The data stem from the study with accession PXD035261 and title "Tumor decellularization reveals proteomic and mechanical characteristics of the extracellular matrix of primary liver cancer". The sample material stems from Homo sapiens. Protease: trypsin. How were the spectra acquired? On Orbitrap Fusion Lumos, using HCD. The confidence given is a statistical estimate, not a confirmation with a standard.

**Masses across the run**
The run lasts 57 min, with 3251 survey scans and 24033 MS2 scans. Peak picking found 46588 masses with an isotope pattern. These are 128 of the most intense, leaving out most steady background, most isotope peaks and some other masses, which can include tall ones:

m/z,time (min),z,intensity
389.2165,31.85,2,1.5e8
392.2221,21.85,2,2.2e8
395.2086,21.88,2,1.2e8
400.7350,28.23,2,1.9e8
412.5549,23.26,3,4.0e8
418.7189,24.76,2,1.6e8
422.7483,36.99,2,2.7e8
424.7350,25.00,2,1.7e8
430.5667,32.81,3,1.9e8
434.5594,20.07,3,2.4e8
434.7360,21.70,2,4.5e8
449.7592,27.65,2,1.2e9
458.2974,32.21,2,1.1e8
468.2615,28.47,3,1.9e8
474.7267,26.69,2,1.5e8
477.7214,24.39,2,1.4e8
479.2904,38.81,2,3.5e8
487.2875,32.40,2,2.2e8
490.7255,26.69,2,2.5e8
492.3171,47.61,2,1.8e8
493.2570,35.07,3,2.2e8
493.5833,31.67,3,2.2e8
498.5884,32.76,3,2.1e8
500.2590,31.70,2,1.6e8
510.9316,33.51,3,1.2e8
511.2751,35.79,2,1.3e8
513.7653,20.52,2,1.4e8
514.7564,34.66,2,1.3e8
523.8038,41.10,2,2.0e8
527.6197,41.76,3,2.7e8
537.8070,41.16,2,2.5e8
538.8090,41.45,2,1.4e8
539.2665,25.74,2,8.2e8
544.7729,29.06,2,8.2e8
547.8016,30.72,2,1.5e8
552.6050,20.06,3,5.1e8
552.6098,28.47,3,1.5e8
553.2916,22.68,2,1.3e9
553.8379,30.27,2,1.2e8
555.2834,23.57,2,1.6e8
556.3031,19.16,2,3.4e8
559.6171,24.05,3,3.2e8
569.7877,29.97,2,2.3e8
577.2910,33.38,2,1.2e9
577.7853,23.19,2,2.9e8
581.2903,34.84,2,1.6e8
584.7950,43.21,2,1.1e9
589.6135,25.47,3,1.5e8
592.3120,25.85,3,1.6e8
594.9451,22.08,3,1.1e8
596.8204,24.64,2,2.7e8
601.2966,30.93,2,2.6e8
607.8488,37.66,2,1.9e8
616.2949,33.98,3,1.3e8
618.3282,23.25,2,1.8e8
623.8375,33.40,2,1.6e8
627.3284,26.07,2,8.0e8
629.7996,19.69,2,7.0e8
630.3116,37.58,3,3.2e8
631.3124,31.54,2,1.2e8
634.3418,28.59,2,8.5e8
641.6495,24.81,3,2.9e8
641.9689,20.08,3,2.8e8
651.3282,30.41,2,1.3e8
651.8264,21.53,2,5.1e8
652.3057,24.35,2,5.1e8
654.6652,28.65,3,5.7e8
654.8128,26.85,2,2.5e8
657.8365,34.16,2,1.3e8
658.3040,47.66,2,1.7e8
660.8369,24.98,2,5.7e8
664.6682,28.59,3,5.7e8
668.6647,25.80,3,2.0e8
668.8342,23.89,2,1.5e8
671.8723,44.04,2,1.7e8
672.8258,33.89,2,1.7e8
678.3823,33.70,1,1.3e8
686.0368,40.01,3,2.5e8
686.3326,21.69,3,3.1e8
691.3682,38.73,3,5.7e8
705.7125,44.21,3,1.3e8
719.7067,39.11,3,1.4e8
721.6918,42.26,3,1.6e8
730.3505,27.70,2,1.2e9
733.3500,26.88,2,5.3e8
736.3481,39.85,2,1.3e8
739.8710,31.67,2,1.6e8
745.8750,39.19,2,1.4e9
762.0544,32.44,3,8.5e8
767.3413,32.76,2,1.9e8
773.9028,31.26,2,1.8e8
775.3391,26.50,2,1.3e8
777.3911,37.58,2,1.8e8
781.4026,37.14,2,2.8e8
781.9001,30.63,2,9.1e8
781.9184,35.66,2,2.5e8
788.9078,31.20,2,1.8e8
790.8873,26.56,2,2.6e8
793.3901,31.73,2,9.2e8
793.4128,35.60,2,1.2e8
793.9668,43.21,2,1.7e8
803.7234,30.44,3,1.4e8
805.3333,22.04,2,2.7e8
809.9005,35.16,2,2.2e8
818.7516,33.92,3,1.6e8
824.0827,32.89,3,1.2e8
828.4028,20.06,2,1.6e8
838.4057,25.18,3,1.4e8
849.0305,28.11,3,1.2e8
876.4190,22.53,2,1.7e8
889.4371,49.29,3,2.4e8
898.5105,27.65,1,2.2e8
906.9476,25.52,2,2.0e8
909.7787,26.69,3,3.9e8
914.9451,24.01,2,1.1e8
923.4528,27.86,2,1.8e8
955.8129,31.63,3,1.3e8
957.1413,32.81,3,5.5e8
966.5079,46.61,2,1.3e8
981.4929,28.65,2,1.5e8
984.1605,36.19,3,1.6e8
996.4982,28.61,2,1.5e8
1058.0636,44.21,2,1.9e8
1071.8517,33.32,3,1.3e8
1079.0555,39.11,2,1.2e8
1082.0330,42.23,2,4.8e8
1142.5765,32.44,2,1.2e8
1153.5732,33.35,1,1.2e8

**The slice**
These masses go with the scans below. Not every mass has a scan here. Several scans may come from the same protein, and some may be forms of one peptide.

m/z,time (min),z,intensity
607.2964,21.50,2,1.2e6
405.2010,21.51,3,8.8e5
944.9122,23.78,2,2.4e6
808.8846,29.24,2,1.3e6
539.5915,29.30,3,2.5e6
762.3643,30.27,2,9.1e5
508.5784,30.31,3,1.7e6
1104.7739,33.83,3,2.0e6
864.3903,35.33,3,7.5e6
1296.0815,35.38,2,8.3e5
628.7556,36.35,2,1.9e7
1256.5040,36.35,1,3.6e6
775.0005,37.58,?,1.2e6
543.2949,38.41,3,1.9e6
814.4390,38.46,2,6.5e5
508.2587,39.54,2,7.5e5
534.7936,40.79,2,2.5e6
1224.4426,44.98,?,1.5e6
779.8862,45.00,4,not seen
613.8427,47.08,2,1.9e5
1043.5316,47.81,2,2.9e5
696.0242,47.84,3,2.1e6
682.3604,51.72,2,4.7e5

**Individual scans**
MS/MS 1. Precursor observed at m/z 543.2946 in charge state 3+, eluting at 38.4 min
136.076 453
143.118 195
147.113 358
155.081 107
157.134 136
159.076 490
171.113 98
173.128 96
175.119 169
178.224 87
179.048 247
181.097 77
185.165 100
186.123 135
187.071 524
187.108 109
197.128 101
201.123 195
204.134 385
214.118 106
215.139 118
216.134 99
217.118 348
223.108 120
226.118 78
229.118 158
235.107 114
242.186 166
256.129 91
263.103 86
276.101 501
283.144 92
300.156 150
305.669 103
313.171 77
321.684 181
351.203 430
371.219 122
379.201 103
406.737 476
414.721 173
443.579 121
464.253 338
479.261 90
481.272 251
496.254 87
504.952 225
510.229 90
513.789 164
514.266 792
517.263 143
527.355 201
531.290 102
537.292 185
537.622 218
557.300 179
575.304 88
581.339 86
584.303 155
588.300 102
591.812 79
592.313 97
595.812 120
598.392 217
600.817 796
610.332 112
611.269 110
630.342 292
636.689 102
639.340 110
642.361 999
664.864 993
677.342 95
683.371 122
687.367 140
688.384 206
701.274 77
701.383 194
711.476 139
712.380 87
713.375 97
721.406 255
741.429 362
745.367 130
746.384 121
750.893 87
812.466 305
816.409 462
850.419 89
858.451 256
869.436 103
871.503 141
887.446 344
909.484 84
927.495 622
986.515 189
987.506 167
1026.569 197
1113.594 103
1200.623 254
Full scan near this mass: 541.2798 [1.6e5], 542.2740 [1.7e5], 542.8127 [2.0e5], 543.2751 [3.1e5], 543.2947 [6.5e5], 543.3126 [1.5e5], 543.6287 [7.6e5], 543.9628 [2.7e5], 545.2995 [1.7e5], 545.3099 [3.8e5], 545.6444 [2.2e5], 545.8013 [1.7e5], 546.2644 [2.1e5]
Annotation: 147.11 [y1 +K] | 204.13 [y2 +G] | 351.20 [y3 +F] | 514.27 [y4 +Y] | 642.36 [y5 +K] | 321.68 [y5(2+)] | 741.43 [y6 +V] | 371.22 [y6(2+)] | 812.47 [y7 +A] | 406.74 [y7(2+)] | 927.50 [y8 +D] | 464.25 [y8(2+)] | 1026.57 [y9 +V] | 513.79 [y9(2+)] | 1113.59 [y10 +S] | 557.30 [y10(2+)] | 1200.62 [y11 +S] | 600.82 [y11(2+)] | 664.86 [y12(2+) +K] | 443.58 [y12(3+)] | 721.41 [y13(2+) +L] | 481.27 [y13(3+)] | 504.95 [y14(3+) +A] | 187.07 [b2 +DA] | 300.16 [b3 +L] | 701.38 [b7] | 816.41 [b8 +D] | 887.45 [b9 +A] | 986.52 [b10 +V] | 639.34 [b12(2+) +KY] | 186.12 [y2-H2O] | 187.11 [y2-NH3] | 496.25 [y4-H2O] | 313.17 [y5-NH3(2+)] | 909.48 [y8-H2O] | 591.81 [y11-H2O(2+)] | 584.30 [b6-H2O] | 683.37 [b7-H2O] | 869.44 [b9-H2O] | 159.08 [a2] | 537.29 [precursor-H2O(3+)] | 537.62 [precursor-NH3(3+)] | 143.12 [int. AV-CO] | 171.11 [int. AV] | 216.13 [int. KS] | 242.19 [int. LK] | 136.08 [immonium Y] | 592.31 [y11-H2O(2+)+i]
Candidate: DALKSSVDAVKYFGK (confidence 99%)
From: Collagen alpha-1(VI) chain (COL6A1, P12109)

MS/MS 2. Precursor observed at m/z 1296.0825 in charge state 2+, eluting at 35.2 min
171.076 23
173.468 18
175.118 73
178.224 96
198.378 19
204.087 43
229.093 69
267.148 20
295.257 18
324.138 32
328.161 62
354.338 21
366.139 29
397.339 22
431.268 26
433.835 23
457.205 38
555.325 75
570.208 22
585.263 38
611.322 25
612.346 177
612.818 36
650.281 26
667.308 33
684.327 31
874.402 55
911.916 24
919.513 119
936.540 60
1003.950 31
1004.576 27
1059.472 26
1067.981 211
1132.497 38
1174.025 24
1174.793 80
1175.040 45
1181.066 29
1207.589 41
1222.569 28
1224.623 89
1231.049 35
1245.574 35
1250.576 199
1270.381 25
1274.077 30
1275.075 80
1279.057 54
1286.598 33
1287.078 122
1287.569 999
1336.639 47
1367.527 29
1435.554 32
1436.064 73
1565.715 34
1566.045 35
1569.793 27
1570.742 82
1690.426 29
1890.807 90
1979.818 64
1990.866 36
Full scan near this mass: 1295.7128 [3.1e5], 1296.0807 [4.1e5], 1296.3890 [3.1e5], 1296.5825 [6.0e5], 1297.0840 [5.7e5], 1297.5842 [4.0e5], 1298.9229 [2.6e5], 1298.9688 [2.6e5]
Annotation: 175.12 [y1 +R] | 555.33 [y5] | 612.35 [y6 +G] | 936.54 [y9 +PAR] | 1224.62 [y11 +C(cam)Q] | 612.82 [y11(2+)] | 874.40 [y15(2+)] | 1003.95 [y17(2+) +VC(cam)] | 1067.98 [y18(2+) +Q] | 1132.50 [y19(2+) +E] | 229.09 [b2 +NN] | 328.16 [b3 +V] | 457.21 [b4 +E] | 585.26 [b5 +Q] | 684.33 [b6 +V] | 1367.53 [b11] | 1979.82 [b16] | 919.51 [y9-NH3] | 1207.59 [y11-NH3] | 1336.64 [y12-NH3] | 1570.74 [y14-NH3] | 1890.81 [y16-NH3] | 1059.47 [y18-NH3(2+)] | 667.31 [b6-NH3] | 1287.08 [precursor-H2O(2+)] | 1287.57 [precursor-NH3(2+)] | 171.08 [int. P(ox)G]
Candidate: NNVEQVC(cam)C(cam)SFEC(cam)QPARGPP(ox)GLR (confidence 70%); or another sequence or form (confidence 30%)
From: Collagen alpha-1(VI) chain (COL6A1, P12109), if the peptide is right

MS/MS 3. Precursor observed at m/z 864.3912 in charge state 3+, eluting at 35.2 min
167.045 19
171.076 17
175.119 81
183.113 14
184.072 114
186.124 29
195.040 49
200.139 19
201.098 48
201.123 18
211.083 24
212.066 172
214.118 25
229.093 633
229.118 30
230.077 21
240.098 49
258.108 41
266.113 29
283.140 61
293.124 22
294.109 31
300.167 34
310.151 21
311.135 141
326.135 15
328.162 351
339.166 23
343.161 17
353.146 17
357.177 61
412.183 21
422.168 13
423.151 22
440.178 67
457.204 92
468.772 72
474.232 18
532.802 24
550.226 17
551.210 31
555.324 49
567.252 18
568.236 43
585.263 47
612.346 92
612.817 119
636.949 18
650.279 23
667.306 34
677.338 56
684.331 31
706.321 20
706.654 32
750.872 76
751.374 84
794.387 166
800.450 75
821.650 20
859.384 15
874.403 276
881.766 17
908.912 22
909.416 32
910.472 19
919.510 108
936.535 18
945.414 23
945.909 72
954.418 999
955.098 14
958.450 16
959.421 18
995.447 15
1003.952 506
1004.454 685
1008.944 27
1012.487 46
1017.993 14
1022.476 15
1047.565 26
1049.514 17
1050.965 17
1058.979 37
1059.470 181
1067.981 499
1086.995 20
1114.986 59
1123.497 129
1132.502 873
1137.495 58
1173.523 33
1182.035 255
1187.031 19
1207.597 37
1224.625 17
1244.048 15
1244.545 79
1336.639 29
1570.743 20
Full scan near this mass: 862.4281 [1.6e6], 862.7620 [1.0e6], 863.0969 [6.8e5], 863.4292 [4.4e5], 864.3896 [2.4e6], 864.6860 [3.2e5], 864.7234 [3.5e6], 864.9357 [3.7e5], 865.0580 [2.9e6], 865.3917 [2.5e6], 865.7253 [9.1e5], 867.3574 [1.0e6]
Annotation: 175.12 [y1 +R] | 555.32 [y5] | 612.35 [y6 +G] | 936.54 [y9 +PAR] | 468.77 [y9(2+)] | 532.80 [y10(2+) +Q] | 1224.63 [y11 +C(cam)] | 612.82 [y11(2+)] | 677.34 [y12(2+) +E] | 750.87 [y13(2+) +F] | 794.39 [y14(2+) +S] | 874.40 [y15(2+) +C(cam)] | 954.42 [y16(2+) +C(cam)] | 1003.95 [y17(2+) +V] | 1067.98 [y18(2+) +Q] | 1132.50 [y19(2+) +E] | 1182.04 [y20(2+) +V] | 229.09 [b2 +NN] | 328.16 [b3 +V] | 457.20 [b4 +E] | 585.26 [b5 +Q] | 684.33 [b6 +V] | 919.51 [y9-NH3] | 1047.57 [y10-NH3] | 1207.60 [y11-NH3] | 1336.64 [y12-NH3] | 1570.74 [y14-NH3] | 945.41 [y16-H2O(2+)] | 945.91 [y16-NH3(2+)] | 995.45 [y17-NH3(2+)] | 1058.98 [y18-H2O(2+)] | 1059.47 [y18-NH3(2+)] | 1123.50 [y19-H2O(2+)] | 1173.52 [y20-NH3(2+)] | 211.08 [b2-H2O] | 212.07 [b2-NH3] | 310.15 [b3-H2O] | 311.14 [b3-NH3] | 440.18 [b4-NH3] | 567.25 [b5-H2O] | 568.24 [b5-NH3] | 667.31 [b6-NH3] | 201.10 [a2] | 300.17 [a3] | 171.08 [int. P(ox)G] | 186.12 [int. NV-CO] | 201.12 [int. VE-CO] | 214.12 [int. NV] | 229.12 [int. VE] | 240.10 [int. EQ-H2O] | 258.11 [int. EQ] | 339.17 [int. VEQ-H2O] | 343.16 [int. NVE] | 357.18 [int. VEQ] | 751.37 [y13(2+)+i] | 1004.45 [y17(2+)+i]
Candidate: NNVEQVC(cam)C(cam)SFEC(cam)QPARGPP(ox)GLR (confidence 70%); or another sequence or form (confidence 30%)
From: Collagen alpha-1(VI) chain (COL6A1, P12109), if the peptide is right

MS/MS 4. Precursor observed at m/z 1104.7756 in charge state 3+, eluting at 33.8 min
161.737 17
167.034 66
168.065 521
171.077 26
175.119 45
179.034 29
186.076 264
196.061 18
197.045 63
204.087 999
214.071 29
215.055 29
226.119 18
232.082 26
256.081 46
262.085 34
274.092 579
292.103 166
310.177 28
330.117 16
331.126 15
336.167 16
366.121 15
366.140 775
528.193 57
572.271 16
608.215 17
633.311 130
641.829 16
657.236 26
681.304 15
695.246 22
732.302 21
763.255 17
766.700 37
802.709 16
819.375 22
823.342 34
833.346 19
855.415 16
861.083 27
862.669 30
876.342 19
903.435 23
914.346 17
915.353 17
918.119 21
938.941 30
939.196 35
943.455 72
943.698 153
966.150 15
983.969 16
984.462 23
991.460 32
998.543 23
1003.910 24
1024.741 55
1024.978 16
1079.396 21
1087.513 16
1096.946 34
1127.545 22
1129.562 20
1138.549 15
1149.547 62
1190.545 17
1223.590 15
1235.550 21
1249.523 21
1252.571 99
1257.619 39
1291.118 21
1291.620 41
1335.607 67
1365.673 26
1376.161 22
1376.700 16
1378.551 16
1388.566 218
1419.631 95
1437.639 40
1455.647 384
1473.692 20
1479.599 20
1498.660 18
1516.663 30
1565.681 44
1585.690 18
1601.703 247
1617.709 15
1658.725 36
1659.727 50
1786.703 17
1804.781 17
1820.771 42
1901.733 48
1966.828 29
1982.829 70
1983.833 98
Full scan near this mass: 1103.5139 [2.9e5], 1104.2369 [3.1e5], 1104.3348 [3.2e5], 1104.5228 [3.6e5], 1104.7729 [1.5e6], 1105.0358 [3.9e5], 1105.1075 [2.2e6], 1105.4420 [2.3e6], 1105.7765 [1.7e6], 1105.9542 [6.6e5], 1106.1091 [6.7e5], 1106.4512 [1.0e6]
Annotation: 175.12 [y1 +R] | 633.31 [y5] | 819.38 [y7 +AD] | 991.46 [y9 +TA] | 168.07 [HexNAc-2H2O oxonium] | 186.08 [HexNAc-H2O oxonium] | 204.09 [HexNAc oxonium] | 274.09 [NeuAc-H2O oxonium] | 292.10 [NeuAc oxonium] | 366.14 [HexHexNAc oxonium] | 528.19 [Hex2HexNAc oxonium] | 657.24 [HexHexNAcNeuAc oxonium] | 1252.57 [Y0] | 1455.65 [Y1] | 1601.70 [Y1+Fuc] | 1658.73 [Y2] | 1804.78 [Y2+Fuc] | 1820.77 [Y3] | 1982.83 [Y4] | 1659.73 [Y2+i] | 1983.83 [Y4+i]
Candidate: N(HexNAc4Hex5Fuc1NeuAc1)FTAADWGQSR (confidence 90%)
From: Collagen alpha-1(VI) chain (COL6A1, P12109)

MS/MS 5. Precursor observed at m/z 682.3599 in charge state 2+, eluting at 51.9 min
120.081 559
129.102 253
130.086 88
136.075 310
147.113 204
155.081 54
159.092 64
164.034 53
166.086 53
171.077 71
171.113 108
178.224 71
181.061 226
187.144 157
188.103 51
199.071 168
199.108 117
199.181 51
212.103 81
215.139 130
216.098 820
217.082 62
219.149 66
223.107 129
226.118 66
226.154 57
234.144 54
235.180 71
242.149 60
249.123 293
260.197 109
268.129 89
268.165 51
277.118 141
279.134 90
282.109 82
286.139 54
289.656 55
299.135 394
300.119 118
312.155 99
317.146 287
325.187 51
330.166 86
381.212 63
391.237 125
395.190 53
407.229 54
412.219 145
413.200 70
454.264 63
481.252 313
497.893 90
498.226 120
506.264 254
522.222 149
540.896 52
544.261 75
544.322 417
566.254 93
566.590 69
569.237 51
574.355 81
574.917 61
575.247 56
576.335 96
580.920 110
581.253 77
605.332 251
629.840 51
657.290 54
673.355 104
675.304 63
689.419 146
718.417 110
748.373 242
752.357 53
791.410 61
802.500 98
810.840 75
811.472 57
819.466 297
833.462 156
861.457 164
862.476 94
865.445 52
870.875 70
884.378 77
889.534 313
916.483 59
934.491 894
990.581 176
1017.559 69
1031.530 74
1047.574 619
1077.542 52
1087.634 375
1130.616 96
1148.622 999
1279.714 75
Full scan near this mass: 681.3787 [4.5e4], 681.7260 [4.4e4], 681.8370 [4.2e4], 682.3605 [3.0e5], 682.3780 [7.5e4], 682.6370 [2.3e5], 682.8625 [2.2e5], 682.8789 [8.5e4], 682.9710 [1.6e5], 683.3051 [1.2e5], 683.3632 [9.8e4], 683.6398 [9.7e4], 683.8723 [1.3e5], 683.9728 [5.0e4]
Annotation: 147.11 [y1 +K] | 260.20 [y2 +I] | 391.24 [y3 +M] | 506.26 [y4 +D] | 605.33 [y5 +V] | 718.42 [y6 +I] | 819.47 [y7 +T] | 934.49 [y8 +D] | 1047.57 [y9 +I] | 1148.62 [y10 +T] | 216.10 [b2 +SQ] | 317.15 [b3 +T] | 129.10 [y1-H2O] | 130.09 [y1-NH3] | 916.48 [y8-H2O] | 1130.62 [y10-H2O] | 629.84 [y11-H2O(2+)] | 199.07 [b2-NH3] | 299.14 [b3-H2O] | 300.12 [b3-NH3] | 412.22 [b4-H2O] | 413.20 [b4-NH3] | 188.10 [a2] | 673.36 [precursor-H2O(2+)] | 187.14 [int. TI-CO] | 215.14 [int. TI] | 217.08 [int. DT] | 312.16 [int. TID-H2O] | 330.17 [int. TID]
Candidate: SQTIDTIVDMIK (confidence 99%)
From: Collagen alpha-1(VI) chain (COL6A1, P12109)

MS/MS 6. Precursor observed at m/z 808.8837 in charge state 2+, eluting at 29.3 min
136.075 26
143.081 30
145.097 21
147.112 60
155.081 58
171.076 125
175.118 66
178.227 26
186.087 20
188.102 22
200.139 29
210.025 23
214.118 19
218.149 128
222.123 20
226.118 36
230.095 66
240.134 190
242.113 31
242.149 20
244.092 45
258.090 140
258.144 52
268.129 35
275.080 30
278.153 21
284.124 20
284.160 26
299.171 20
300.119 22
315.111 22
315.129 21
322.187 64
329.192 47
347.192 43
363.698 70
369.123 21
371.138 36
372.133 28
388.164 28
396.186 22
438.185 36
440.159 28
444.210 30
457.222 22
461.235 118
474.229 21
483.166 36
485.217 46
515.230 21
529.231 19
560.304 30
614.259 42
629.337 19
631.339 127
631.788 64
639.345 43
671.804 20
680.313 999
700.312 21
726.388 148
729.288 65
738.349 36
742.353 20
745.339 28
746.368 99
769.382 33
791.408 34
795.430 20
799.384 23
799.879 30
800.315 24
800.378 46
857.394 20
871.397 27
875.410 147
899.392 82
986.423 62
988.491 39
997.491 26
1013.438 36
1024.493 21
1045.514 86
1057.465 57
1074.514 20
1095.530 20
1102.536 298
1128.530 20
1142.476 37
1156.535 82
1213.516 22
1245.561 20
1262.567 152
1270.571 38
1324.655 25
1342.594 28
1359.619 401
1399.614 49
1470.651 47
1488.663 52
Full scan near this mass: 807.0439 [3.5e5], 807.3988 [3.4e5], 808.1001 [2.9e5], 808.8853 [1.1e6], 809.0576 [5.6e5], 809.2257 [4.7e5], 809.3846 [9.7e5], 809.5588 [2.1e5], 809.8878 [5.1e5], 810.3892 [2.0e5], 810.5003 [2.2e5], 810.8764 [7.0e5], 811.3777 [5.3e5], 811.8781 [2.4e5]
Annotation: 147.11 [y1 +K] | 218.15 [y2 +A] | 347.19 [y3 +E] | 461.24 [y4 +N] | 560.30 [y5 +V] | 631.34 [y6 +A] | 746.37 [y7 +D] | 875.41 [y8 +E] | 988.49 [y9 +L] | 1045.51 [y10 +G] | 1102.54 [y11 +G] | 1262.57 [y12 +C(cam)] | 631.79 [y12(2+)] | 1359.62 [y13 +P] | 680.31 [y13(2+)] | 1488.66 [y14 +E] | 258.14 [b2 +KE] | 515.23 [b4 +PC(cam)] | 742.35 [b7 +GGL] | 871.40 [b8 +E] | 986.42 [b9 +D] | 1057.47 [b10 +A] | 529.23 [b10(2+)] | 1156.54 [b11 +V] | 1270.57 [b12 +N] | 1399.61 [b13 +E] | 700.31 [b13(2+)] | 1470.65 [b14 +A] | 200.14 [y2-H2O] | 444.21 [y4-NH3] | 857.39 [y8-H2O] | 1342.59 [y13-NH3] | 671.80 [y13-NH3(2+)] | 240.13 [b2-H2O] | 1128.53 [a11] | 799.88 [precursor-H2O(2+)] | 214.12 [int. VN] | 230.10 [int. PC(cam)-CO] | 244.09 [int. NE] | 258.09 [int. PC(cam)] | 275.08 [int. C(cam)GG] | 315.11 [int. PC(cam)G] | 315.13 [int. NEA] | 372.13 [int. PC(cam)GG] | 388.16 [int. C(cam)GGL] | 485.22 [int. PC(cam)GGL] | 614.26 [int. PC(cam)GGLE] | 800.38 [precursor-H2O(2+)+i]
Candidate: KEPC(cam)GGLEDAVNEAK (confidence 99%)
From: Collagen alpha-1(VI) chain (COL6A1, P12109)

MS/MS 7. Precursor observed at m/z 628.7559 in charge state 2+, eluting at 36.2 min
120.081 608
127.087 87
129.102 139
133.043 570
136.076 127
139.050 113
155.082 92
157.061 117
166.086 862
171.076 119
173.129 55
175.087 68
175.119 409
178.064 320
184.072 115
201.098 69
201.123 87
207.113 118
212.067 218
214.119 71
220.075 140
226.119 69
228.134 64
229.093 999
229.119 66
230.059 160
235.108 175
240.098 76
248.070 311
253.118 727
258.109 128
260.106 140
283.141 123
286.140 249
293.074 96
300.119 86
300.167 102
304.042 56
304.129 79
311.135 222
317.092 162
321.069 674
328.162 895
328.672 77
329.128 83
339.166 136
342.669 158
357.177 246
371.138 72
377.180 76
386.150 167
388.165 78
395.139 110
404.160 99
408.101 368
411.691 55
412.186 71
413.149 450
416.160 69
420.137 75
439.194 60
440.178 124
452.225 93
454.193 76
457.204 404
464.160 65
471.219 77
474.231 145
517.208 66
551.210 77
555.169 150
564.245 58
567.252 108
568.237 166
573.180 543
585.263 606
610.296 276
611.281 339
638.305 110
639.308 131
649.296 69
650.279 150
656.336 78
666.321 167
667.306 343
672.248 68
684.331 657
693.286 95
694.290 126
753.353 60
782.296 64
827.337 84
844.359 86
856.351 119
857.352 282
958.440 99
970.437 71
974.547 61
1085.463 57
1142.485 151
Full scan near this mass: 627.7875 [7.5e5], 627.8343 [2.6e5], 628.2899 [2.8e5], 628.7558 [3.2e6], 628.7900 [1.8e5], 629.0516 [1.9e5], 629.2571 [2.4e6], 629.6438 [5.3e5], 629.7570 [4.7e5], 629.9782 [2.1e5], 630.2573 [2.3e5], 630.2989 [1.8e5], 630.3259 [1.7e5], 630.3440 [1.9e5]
Annotation: 166.09 [y1 +F] | 253.12 [y2 +S] | 413.15 [y3 +C(cam)] | 573.18 [y4 +C(cam)] | 672.25 [y5 +V] | 229.09 [b2 +NN] | 328.16 [b3 +V] | 457.20 [b4 +E] | 585.26 [b5 +Q] | 684.33 [b6 +V] | 844.36 [b7 +C(cam)] | 235.11 [y2-H2O] | 395.14 [y3-H2O] | 555.17 [y4-H2O] | 782.30 [y6-H2O] | 212.07 [b2-NH3] | 311.14 [b3-NH3] | 439.19 [b4-H2O] | 440.18 [b4-NH3] | 567.25 [b5-H2O] | 568.24 [b5-NH3] | 666.32 [b6-H2O] | 667.31 [b6-NH3] | 827.34 [b7-NH3] | 201.10 [a2] | 300.17 [a3] | 656.34 [a6] | 201.12 [int. VE-CO] | 214.12 [int. NV] | 220.08 [int. C(cam)S-CO] | 228.13 [int. QV] | 229.12 [int. VE] | 230.06 [int. C(cam)S-H2O] | 240.10 [int. EQ-H2O] | 248.07 [int. C(cam)S] | 258.11 [int. EQ] | 260.11 [int. VC(cam)] | 293.07 [int. C(cam)C(cam)-CO] | 321.07 [int. C(cam)C(cam)] | 339.17 [int. VEQ-H2O] | 357.18 [int. VEQ] | 388.17 [int. QVC(cam)] | 408.10 [int. C(cam)C(cam)S] | 420.14 [int. VC(cam)C(cam)] | 471.22 [int. NVEQ] | 517.21 [int. EQVC(cam)] | 120.08 [immonium F] | 133.04 [immonium C(cam)]
Candidate: NNVEQVC(cam)C(cam)SF (confidence 99%)
From: Collagen alpha-1(VI) chain (COL6A1, P12109)

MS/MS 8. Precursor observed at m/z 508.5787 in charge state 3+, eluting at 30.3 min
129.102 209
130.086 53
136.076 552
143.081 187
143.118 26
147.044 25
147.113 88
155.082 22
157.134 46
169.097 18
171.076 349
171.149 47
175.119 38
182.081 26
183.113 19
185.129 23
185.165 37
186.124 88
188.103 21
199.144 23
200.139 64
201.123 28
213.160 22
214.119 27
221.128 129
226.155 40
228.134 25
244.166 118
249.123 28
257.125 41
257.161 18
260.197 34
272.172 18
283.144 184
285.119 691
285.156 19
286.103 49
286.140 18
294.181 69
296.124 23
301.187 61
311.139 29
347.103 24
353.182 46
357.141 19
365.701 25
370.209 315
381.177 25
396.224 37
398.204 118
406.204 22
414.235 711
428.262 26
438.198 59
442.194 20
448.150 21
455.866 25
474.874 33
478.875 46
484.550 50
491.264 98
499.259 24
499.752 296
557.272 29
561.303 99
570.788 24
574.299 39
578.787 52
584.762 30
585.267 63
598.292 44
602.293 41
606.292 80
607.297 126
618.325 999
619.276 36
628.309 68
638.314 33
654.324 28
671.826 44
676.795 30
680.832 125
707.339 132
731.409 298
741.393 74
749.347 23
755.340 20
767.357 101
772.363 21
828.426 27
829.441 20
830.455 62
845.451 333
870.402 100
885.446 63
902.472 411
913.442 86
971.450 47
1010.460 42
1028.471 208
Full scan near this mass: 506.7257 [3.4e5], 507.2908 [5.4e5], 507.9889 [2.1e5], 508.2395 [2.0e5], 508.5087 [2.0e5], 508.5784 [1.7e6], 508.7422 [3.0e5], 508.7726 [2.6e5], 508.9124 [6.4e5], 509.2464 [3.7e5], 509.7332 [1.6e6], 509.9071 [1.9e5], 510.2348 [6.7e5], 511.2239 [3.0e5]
Annotation: 147.11 [y1 +K] | 260.20 [y2 +I] | 491.26 [y4 +C(cam)A] | 606.29 [y5 +D] | 707.34 [y6 +T] | 870.40 [y7 +Y] | 971.45 [y8 +T] | 1028.47 [y9 +G] | 578.79 [y10(2+) +K] | 607.30 [y11(2+) +G] | 680.83 [y12(2+) +F] | 311.14 [b2 +YF] | 654.32 [b6] | 129.10 [y1-H2O] | 130.09 [y1-NH3] | 1010.46 [y9-H2O] | 598.29 [y11-H2O(2+)] | 671.83 [y12-H2O(2+)] | 283.14 [a2] | 347.10 [int. DC(cam)A] | 448.15 [int. TDC(cam)A] | 136.08 [immonium Y]
Candidate: YFGKGTYTDC(cam)AIK (confidence 99%)
From: Collagen alpha-1(VI) chain (COL6A1, P12109)

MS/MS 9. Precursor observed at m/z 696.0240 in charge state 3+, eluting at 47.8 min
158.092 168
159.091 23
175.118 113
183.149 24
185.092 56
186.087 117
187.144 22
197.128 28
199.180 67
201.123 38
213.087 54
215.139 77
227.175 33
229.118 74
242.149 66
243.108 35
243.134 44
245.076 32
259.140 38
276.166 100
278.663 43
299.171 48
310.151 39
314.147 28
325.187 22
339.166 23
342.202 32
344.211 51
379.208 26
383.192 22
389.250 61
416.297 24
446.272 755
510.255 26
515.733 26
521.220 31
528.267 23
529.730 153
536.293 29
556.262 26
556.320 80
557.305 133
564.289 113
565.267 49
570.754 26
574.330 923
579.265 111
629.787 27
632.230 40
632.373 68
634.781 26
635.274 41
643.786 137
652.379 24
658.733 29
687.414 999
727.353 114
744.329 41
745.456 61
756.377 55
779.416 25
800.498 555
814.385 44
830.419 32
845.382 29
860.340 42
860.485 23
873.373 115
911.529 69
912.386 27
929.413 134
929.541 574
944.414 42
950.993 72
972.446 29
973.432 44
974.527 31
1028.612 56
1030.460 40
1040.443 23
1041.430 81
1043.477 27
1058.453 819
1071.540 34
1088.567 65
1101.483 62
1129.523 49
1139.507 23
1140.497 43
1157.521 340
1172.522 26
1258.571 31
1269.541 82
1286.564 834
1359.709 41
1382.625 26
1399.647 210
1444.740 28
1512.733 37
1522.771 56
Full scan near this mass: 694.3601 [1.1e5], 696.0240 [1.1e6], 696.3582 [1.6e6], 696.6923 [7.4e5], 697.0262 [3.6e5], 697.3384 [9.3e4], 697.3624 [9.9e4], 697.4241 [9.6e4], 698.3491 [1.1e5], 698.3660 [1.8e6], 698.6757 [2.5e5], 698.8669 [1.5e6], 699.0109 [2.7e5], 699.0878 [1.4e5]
Annotation: 175.12 [y1 +R] | 276.17 [y2 +T] | 389.25 [y3 +L] | 446.27 [y4 +G] | 574.33 [y5 +Q] | 687.41 [y6 +I] | 344.21 [y6(2+)] | 800.50 [y7 +I] | 929.54 [y8 +E] | 1028.61 [y9 +V] | 1359.71 [y12 +SDE] | 1522.77 [y13 +Y] | 830.42 [y14(2+) +H] | 950.99 [y17(2+) +GAL] | 186.09 [b2 +NA] | 243.11 [b3 +G] | 314.15 [b4 +A] | 564.29 [b6 +LH] | 727.35 [b7 +Y] | 814.39 [b8 +S] | 929.41 [b9 +D] | 1058.45 [b10 +E] | 529.73 [b10(2+)] | 1157.52 [b11 +V] | 579.27 [b11(2+)] | 1286.56 [b12 +E] | 643.79 [b12(2+)] | 1399.65 [b13 +I] | 1512.73 [b14 +I] | 259.14 [y2-NH3] | 556.32 [y5-H2O] | 557.31 [y5-NH3] | 278.66 [y5-H2O(2+)] | 911.53 [y8-H2O] | 912.39 [b9-NH3] | 1040.44 [b10-H2O] | 1041.43 [b10-NH3] | 521.22 [b10-NH3(2+)] | 1139.51 [b11-H2O] | 1140.50 [b11-NH3] | 570.75 [b11-NH3(2+)] | 1269.54 [b12-NH3] | 634.78 [b12-H2O(2+)] | 635.27 [b12-NH3(2+)] | 1382.63 [b13-NH3] | 158.09 [a2] | 536.29 [a6] | 1030.46 [a10] | 1129.52 [a11] | 1258.57 [a12] | 187.14 [int. LT-CO] | 197.13 [int. LT-H2O] | 199.18 [int. II-CO] | 201.12 [int. EV-CO] | 215.14 [int. LT] | 227.18 [int. II] | 229.12 [int. EV] | 242.15 [int. IQ] | 243.13 [int. EI] | 245.08 [int. DE] | 299.17 [int. IQG] | 342.20 [int. VEI] | 379.21 [int. GALH]
Candidate: NAGALHYSDEVEIIQGLTR (confidence 99%)
From: Collagen alpha-1(VI) chain (COL6A1, P12109)

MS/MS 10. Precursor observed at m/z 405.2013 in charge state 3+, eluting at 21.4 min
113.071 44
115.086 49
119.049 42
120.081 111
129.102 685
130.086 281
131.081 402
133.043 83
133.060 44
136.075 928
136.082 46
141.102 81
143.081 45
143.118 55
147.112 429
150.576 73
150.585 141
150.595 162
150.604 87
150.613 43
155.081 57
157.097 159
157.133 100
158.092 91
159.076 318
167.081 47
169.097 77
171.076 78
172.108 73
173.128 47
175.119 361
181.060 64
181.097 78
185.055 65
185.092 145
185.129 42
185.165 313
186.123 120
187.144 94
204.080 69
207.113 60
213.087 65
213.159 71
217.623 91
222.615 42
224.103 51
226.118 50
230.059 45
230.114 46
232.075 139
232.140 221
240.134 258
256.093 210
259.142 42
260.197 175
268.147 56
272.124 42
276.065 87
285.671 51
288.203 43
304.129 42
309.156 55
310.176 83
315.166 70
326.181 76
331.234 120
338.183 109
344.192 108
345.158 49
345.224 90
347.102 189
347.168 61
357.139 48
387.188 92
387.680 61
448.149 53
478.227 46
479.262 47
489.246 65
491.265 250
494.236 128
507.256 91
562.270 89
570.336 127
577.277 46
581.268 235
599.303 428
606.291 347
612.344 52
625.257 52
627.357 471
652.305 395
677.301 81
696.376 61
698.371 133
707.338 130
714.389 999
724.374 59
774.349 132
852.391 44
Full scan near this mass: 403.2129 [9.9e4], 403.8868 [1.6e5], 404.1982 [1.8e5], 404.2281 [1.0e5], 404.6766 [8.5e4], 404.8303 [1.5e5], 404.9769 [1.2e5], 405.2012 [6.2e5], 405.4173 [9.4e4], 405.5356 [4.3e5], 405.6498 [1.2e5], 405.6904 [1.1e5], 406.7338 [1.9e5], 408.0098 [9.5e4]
Against scan 8, this peptide measures about 310.13 Da lighter. Recurring here: scan 8's y1, y2, y4, y5 and y6. Moved by the same mass: that scan's b6 to 344.19 (b4 here).
Annotation: 147.11 [y1 +K] | 260.20 [y2 +I] | 331.23 [y3 +A] | 491.27 [y4 +C(cam)] | 606.29 [y5 +D] | 707.34 [y6 +T] | 186.12 [b2 +GK] | 344.19 [b4 +GT] | 507.26 [b5 +Y] | 129.10 [y1-H2O] | 130.09 [y1-NH3] | 852.39 [y7-H2O] | 169.10 [b2-NH3] | 226.12 [b3-NH3] | 113.07 [b3-H2O(2+)] | 326.18 [b4-H2O] | 489.25 [b5-H2O] | 479.26 [a5] | 345.16 [int. C(cam)AI] | 347.10 [int. DC(cam)A] | 448.15 [int. TDC(cam)A] | 133.04 [immonium C(cam)] | 136.08 [immonium Y]
Candidate: GKGTYTDC(cam)AIK (confidence 99%)
From: Collagen alpha-1(VI) chain (COL6A1, P12109)

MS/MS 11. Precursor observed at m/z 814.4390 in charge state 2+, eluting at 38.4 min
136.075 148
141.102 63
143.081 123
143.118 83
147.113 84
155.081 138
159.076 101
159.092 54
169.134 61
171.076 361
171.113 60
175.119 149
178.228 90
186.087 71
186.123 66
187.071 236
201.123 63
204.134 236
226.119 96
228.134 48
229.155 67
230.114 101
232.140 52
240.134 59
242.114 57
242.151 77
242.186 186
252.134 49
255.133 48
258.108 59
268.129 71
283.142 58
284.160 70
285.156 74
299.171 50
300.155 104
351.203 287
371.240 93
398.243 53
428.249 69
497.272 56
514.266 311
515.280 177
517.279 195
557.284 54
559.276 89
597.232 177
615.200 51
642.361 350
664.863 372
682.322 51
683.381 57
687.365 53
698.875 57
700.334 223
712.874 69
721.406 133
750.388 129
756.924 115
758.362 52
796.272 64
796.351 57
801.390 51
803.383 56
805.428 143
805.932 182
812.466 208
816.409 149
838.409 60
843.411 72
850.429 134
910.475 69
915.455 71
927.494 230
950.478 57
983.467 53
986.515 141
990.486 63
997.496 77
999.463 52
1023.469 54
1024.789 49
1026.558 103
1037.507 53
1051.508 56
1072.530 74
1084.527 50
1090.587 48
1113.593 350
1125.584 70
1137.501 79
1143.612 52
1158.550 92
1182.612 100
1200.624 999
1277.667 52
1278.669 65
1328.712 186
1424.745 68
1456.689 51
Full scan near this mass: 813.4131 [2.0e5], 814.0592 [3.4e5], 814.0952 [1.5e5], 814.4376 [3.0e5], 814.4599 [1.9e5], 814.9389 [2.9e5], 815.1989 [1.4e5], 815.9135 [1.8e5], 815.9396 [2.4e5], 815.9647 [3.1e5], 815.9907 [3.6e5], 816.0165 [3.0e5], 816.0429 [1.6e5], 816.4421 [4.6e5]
Same neutral mass as scan 1, in a different charge state and at about the same time. Recurring here: that scan's y5, y7, y8, y9, y10, y11, y12(2+) and y13(2+).
Annotation: 147.11 [y1 +K] | 204.13 [y2 +G] | 351.20 [y3 +F] | 514.27 [y4 +Y] | 642.36 [y5 +K] | 812.47 [y7 +AV] | 927.49 [y8 +D] | 1026.56 [y9 +V] | 1113.59 [y10 +S] | 1200.62 [y11 +S] | 1328.71 [y12 +K] | 664.86 [y12(2+)] | 721.41 [y13(2+) +L] | 756.92 [y14(2+) +A] | 187.07 [b2 +DA] | 300.16 [b3 +L] | 428.25 [b4 +K] | 515.28 [b5 +S] | 816.41 [b8 +SVD] | 986.52 [b10 +AV] | 1277.67 [b12 +KY] | 1424.75 [b13 +F] | 712.87 [b13(2+)] | 186.12 [y2-H2O] | 1182.61 [y11-H2O] | 497.27 [b5-H2O] | 159.08 [a2] | 805.43 [precursor-H2O(2+)] | 805.93 [precursor-NH3(2+)] | 143.12 [int. AV-CO] | 171.11 [int. AV] | 242.19 [int. LK] | 136.08 [immonium Y] | 1278.67 [b12+i]
Candidate: DALKSSVDAVKYFGK (confidence 99%)
From: Collagen alpha-1(VI) chain (COL6A1, P12109)

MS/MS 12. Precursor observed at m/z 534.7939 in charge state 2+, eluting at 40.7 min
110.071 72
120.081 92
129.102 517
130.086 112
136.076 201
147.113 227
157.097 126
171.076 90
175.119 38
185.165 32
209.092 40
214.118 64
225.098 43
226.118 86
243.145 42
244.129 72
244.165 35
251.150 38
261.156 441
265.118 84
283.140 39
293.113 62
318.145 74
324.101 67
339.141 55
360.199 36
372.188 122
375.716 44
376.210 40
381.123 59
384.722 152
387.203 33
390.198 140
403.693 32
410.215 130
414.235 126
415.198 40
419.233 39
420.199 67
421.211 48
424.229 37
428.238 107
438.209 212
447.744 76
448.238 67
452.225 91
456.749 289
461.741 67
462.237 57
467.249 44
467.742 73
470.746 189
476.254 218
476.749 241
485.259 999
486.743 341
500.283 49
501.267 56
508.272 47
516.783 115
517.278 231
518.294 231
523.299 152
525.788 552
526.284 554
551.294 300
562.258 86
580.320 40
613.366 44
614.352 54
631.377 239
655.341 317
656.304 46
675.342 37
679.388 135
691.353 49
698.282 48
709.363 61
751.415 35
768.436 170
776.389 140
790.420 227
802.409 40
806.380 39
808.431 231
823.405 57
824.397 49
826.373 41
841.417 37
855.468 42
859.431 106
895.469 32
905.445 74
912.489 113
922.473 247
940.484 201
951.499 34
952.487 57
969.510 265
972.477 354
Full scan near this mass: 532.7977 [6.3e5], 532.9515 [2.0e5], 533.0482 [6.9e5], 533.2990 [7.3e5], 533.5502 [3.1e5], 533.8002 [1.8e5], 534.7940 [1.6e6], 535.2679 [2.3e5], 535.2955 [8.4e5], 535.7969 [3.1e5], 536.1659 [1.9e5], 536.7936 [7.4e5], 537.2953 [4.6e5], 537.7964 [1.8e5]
Annotation: 147.11 [y1 +K] | 261.16 [y2 +N] | 390.20 [y3 +E] | 518.29 [y4 +K] | 631.38 [y5 +L] | 768.44 [y6 +H] | 384.72 [y6(2+)] | 855.47 [y7 +S] | 428.24 [y7(2+)] | 912.49 [y8 +G] | 456.75 [y8(2+)] | 969.51 [y9 +G] | 485.26 [y9(2+)] | 157.10 [b2 +VG] | 214.12 [b3 +G] | 438.21 [b5 +SH] | 551.29 [b6 +L] | 679.39 [b7 +K] | 808.43 [b8 +E] | 922.47 [b9 +N] | 461.74 [b9(2+)] | 130.09 [y1-NH3] | 243.15 [y2-H2O] | 244.13 [y2-NH3] | 372.19 [y3-H2O] | 500.28 [y4-H2O] | 501.27 [y4-NH3] | 613.37 [y5-H2O] | 614.35 [y5-NH3] | 751.42 [y6-NH3] | 375.72 [y6-H2O(2+)] | 376.21 [y6-NH3(2+)] | 419.23 [y7-H2O(2+)] | 895.47 [y8-NH3] | 447.74 [y8-H2O(2+)] | 448.24 [y8-NH3(2+)] | 951.50 [y9-H2O] | 952.49 [y9-NH3] | 476.25 [y9-H2O(2+)] | 476.75 [y9-NH3(2+)] | 283.14 [b4-H2O] | 420.20 [b5-H2O] | 790.42 [b8-H2O] | 905.45 [b9-NH3] | 129.10 [a2] | 410.22 [a5] | 523.30 [a6] | 525.79 [precursor-H2O(2+)] | 526.28 [precursor-NH3(2+)] | 225.10 [int. SH] | 251.15 [int. HL] | 339.14 [int. GGSH] | 110.07 [immonium H]
Candidate: VGGSHLKENK (confidence 99%)
From: Collagen alpha-1(VI) chain (COL6A1, P12109)

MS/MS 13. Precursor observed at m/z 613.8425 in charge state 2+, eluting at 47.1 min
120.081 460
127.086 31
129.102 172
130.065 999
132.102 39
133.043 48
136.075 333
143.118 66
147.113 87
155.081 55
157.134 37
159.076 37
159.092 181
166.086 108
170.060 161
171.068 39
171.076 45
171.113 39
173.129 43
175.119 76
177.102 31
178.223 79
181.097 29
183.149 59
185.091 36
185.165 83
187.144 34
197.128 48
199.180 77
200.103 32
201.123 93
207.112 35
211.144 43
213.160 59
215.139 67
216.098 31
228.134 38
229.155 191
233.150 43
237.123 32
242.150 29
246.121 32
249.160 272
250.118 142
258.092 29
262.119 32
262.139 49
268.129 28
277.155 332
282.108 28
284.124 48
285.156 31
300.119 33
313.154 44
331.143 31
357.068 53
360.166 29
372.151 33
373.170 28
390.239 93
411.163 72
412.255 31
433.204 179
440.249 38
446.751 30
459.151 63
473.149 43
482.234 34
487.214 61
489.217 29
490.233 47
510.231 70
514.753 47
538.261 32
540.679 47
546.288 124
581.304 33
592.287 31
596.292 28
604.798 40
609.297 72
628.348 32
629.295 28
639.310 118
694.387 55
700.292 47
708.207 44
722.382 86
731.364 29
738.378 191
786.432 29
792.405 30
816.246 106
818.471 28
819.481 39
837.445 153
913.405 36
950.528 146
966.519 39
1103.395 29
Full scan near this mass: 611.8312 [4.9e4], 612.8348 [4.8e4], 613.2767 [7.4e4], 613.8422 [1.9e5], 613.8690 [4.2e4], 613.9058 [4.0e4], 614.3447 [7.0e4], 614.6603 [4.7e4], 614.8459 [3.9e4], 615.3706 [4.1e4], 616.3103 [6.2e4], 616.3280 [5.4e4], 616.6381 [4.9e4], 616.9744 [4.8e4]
Annotation: 132.10 [y1 +L] | 229.16 [y2 +P] | 538.26 [y5 +DGH] | 639.31 [y6 +T] | 738.38 [y7 +V] | 837.45 [y8 +V] | 950.53 [y9 +I] | 277.16 [b2 +YL] | 390.24 [b3 +I] | 211.14 [y2-H2O] | 786.43 [b7-H2O] | 249.16 [a2] | 373.17 [int. VTDG] | 411.16 [int. TDGH] | 136.08 [immonium Y]
Candidate: YLIVVTDGHPL (confidence 99%)
From: Collagen alpha-1(VI) chain (COL6A1, P12109)

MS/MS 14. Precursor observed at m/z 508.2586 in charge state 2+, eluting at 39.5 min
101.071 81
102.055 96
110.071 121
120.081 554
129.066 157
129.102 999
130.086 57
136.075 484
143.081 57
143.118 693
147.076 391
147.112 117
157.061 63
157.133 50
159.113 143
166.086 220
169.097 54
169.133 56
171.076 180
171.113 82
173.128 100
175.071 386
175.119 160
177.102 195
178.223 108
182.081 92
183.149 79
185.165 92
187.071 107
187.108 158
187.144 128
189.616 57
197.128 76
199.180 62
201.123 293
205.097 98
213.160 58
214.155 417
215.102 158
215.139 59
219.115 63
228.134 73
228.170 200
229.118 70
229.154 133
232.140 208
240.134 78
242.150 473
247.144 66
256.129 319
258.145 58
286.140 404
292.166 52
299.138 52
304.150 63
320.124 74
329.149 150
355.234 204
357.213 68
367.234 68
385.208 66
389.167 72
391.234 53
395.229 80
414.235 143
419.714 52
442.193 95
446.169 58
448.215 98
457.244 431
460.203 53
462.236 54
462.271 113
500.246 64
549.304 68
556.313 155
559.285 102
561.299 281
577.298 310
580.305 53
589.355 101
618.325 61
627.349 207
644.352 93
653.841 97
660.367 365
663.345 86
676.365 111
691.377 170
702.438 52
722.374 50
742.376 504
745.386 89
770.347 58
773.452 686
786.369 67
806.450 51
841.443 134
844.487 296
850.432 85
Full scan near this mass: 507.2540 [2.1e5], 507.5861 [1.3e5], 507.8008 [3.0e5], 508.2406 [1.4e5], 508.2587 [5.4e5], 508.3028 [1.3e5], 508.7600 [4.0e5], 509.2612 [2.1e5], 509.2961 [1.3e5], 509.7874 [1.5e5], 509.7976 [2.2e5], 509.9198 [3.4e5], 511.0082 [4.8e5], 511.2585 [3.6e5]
Annotation: 166.09 [y1 +F] | 329.15 [y2 +Y] | 457.24 [y3 +K] | 556.31 [y4 +V] | 627.35 [y5 +A] | 742.38 [y6 +D] | 841.44 [y7 +V] | 175.07 [b2 +SS] | 389.17 [b4 +VD] | 460.20 [b5 +A] | 850.43 [b8 +VKY] | 157.06 [b2-H2O] | 256.13 [b3-H2O] | 442.19 [b5-H2O] | 147.08 [a2] | 286.14 [int. VDA] | 385.21 [int. VDAV] | 391.23 [int. VKY] | 414.24 [int. DAVK] | 462.27 [int. AVKY] | 120.08 [immonium F] | 136.08 [immonium Y]
Candidate: SSVDAVKYF (confidence 99%)
From: Collagen alpha-1(VI) chain (COL6A1, P12109)

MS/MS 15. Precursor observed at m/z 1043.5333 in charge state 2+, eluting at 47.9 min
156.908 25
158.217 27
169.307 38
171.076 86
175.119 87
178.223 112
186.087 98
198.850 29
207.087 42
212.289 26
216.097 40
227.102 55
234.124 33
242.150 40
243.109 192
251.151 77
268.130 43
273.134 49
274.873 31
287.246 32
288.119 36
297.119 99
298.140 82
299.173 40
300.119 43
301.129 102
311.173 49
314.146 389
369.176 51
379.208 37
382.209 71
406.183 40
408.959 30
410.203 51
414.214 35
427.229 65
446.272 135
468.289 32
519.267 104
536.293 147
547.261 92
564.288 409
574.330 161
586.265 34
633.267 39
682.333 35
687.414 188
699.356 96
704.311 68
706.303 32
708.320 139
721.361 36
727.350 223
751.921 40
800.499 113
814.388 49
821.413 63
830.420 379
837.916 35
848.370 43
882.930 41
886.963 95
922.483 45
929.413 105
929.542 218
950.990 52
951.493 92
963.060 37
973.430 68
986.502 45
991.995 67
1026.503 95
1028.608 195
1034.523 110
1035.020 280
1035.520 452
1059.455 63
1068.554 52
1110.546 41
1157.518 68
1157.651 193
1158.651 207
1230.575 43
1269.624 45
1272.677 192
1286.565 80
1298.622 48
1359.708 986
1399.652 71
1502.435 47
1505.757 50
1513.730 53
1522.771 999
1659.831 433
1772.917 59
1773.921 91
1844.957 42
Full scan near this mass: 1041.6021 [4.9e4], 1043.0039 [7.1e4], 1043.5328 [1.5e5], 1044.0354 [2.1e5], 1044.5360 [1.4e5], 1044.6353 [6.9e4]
The same neutral mass as scan 9, at another charge and at about the same time. Recurring here: scan 9's y6, y7, y8, y9, y12, y13, y14(2+) and y17(2+).
Annotation: 175.12 [y1 +R] | 446.27 [y4 +GLT] | 574.33 [y5 +Q] | 687.41 [y6 +I] | 800.50 [y7 +I] | 929.54 [y8 +E] | 1028.61 [y9 +V] | 1157.65 [y10 +E] | 1272.68 [y11 +D] | 1359.71 [y12 +S] | 1522.77 [y13 +Y] | 1659.83 [y14 +H] | 830.42 [y14(2+)] | 1772.92 [y15 +L] | 886.96 [y15(2+)] | 922.48 [y16(2+) +A] | 950.99 [y17(2+) +G] | 986.50 [y18(2+) +A] | 186.09 [b2 +NA] | 243.11 [b3 +G] | 314.15 [b4 +A] | 427.23 [b5 +L] | 564.29 [b6 +H] | 727.35 [b7 +Y] | 814.39 [b8 +S] | 929.41 [b9 +D] | 1157.52 [b11 +EV] | 1286.57 [b12 +E] | 1399.65 [b13 +I] | 1505.76 [y13-NH3] | 821.41 [y14-H2O(2+)] | 297.12 [b4-NH3] | 410.20 [b5-NH3] | 547.26 [b6-NH3] | 536.29 [a6] | 699.36 [a7] | 1034.52 [precursor-H2O(2+)] | 1035.02 [precursor-NH3(2+)] | 242.15 [int. IQ] | 251.15 [int. LH] | 273.13 [int. HY-CO] | 299.17 [int. IQG] | 301.13 [int. HY] | 379.21 [int. GALH] | 414.21 [int. LHY] | 951.49 [y17(2+)+i] | 1035.52 [precursor-NH3(2+)+i] | 1158.65 [y10+i] | 1773.92 [y15+i]
Candidate: NAGALHYSDEVEIIQGLTR (confidence 99%)
From: Collagen alpha-1(VI) chain (COL6A1, P12109)

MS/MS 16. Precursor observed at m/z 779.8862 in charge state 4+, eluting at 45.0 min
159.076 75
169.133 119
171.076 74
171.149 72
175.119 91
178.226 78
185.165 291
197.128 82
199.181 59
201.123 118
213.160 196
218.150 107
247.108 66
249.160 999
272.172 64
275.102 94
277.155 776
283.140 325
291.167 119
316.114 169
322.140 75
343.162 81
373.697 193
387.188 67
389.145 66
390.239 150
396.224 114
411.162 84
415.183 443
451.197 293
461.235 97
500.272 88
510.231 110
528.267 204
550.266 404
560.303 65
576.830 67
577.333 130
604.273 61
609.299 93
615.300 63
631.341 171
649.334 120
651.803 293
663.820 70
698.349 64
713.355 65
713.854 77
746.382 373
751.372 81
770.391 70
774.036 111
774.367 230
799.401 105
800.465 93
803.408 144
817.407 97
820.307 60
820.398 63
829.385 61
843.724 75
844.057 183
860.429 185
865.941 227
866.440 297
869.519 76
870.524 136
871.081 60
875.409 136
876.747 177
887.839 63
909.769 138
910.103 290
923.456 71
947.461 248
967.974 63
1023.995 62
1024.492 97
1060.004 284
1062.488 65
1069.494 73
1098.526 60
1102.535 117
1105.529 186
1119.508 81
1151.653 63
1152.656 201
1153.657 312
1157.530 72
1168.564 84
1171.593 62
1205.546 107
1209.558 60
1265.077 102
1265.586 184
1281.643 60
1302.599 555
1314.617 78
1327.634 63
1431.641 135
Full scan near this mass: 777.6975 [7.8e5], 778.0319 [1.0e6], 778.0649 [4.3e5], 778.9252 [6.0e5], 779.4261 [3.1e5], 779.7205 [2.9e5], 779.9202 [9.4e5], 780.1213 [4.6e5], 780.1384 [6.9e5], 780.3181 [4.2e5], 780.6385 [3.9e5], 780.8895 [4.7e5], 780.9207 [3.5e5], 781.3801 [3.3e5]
Against scan 6, this peptide measures about 1499.76 Da heavier. The peaks in common include that scan's y2, y4, y5, y6, y8 and y11.
Annotation: 218.15 [y2 +AK] | 461.24 [y4 +NE] | 560.30 [y5 +V] | 631.34 [y6 +A] | 875.41 [y8 +ED] | 1102.54 [y11 +GGL] | 1205.55 [y12 +C] | 1302.60 [y13 +P] | 651.80 [y13(2+)] | 1431.64 [y14 +E] | 1060.00 [y20(2+)] | 1265.08 [y24(2+)] | 843.72 [y24(3+)] | 1314.62 [y25(2+) +V] | 876.75 [y25(3+)] | 909.77 [y26(3+) +V] | 947.46 [y27(3+) +I] | 277.16 [b2 +YL] | 390.24 [b3 +I] | 201.12 [y2-NH3] | 770.39 [b14-H2O(2+)] | 249.16 [a2] | 316.11 [int. EDA] | 343.16 [int. VNE] | 411.16 [int. TDGH] | 415.18 [int. GLED] | 844.06 [y24(3+)+i] | 910.10 [y26(3+)+i] | 1265.59 [y24(2+)+i]
Candidate: YLIVVTDGHPLEGYKEPCGGLEDAVNEAK (confidence 99%)
From: Collagen alpha-1(VI) chain (COL6A1, P12109)

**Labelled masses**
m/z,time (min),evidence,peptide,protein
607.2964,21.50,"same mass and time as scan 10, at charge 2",GKGTYTDC(cam)AIK,COL6A1
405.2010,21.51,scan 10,GKGTYTDC(cam)AIK,COL6A1
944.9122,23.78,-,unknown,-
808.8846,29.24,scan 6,KEPC(cam)GGLEDAVNEAK,COL6A1
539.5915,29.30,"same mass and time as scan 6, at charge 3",KEPC(cam)GGLEDAVNEAK,COL6A1
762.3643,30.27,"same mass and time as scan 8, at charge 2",YFGKGTYTDC(cam)AIK,COL6A1
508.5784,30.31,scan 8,YFGKGTYTDC(cam)AIK,COL6A1
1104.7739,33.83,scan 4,N(HexNAc4Hex5Fuc1NeuAc1)FTAADWGQSR,COL6A1
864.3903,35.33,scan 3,NNVEQVC(cam)C(cam)SFEC(cam)QPARGPP(ox)GLR (uncertain),"COL6A1, if the peptide is right"
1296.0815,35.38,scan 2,NNVEQVC(cam)C(cam)SFEC(cam)QPARGPP(ox)GLR (uncertain),"COL6A1, if the peptide is right"
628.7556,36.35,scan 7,NNVEQVC(cam)C(cam)SF,COL6A1
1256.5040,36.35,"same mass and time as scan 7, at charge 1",NNVEQVC(cam)C(cam)SF,COL6A1
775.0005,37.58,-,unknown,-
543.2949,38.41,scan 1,DALKSSVDAVKYFGK,COL6A1
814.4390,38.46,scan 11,DALKSSVDAVKYFGK,COL6A1
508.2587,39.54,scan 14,SSVDAVKYF,COL6A1
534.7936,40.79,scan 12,VGGSHLKENK,COL6A1
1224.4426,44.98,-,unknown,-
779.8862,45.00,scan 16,YLIVVTDGHPLEGYKEPCGGLEDAVNEAK,COL6A1
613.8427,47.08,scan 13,YLIVVTDGHPL,COL6A1
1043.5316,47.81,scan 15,NAGALHYSDEVEIIQGLTR,COL6A1
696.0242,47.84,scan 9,NAGALHYSDEVEIIQGLTR,COL6A1
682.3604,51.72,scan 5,SQTIDTIVDMIK,COL6A1

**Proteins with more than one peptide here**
- Scans 1, 4, 5, 6, 7, 8, 9, 10, 11, 12, 13, 14, 15 and 16: 12 peptides of Collagen alpha-1(VI) chain (COL6A1, P12109). These scans cover residues 87-105, 111-134, 142-180, 212-222 and 229-250 of its 1028 residues. Scans 2 and 3 may belong here too.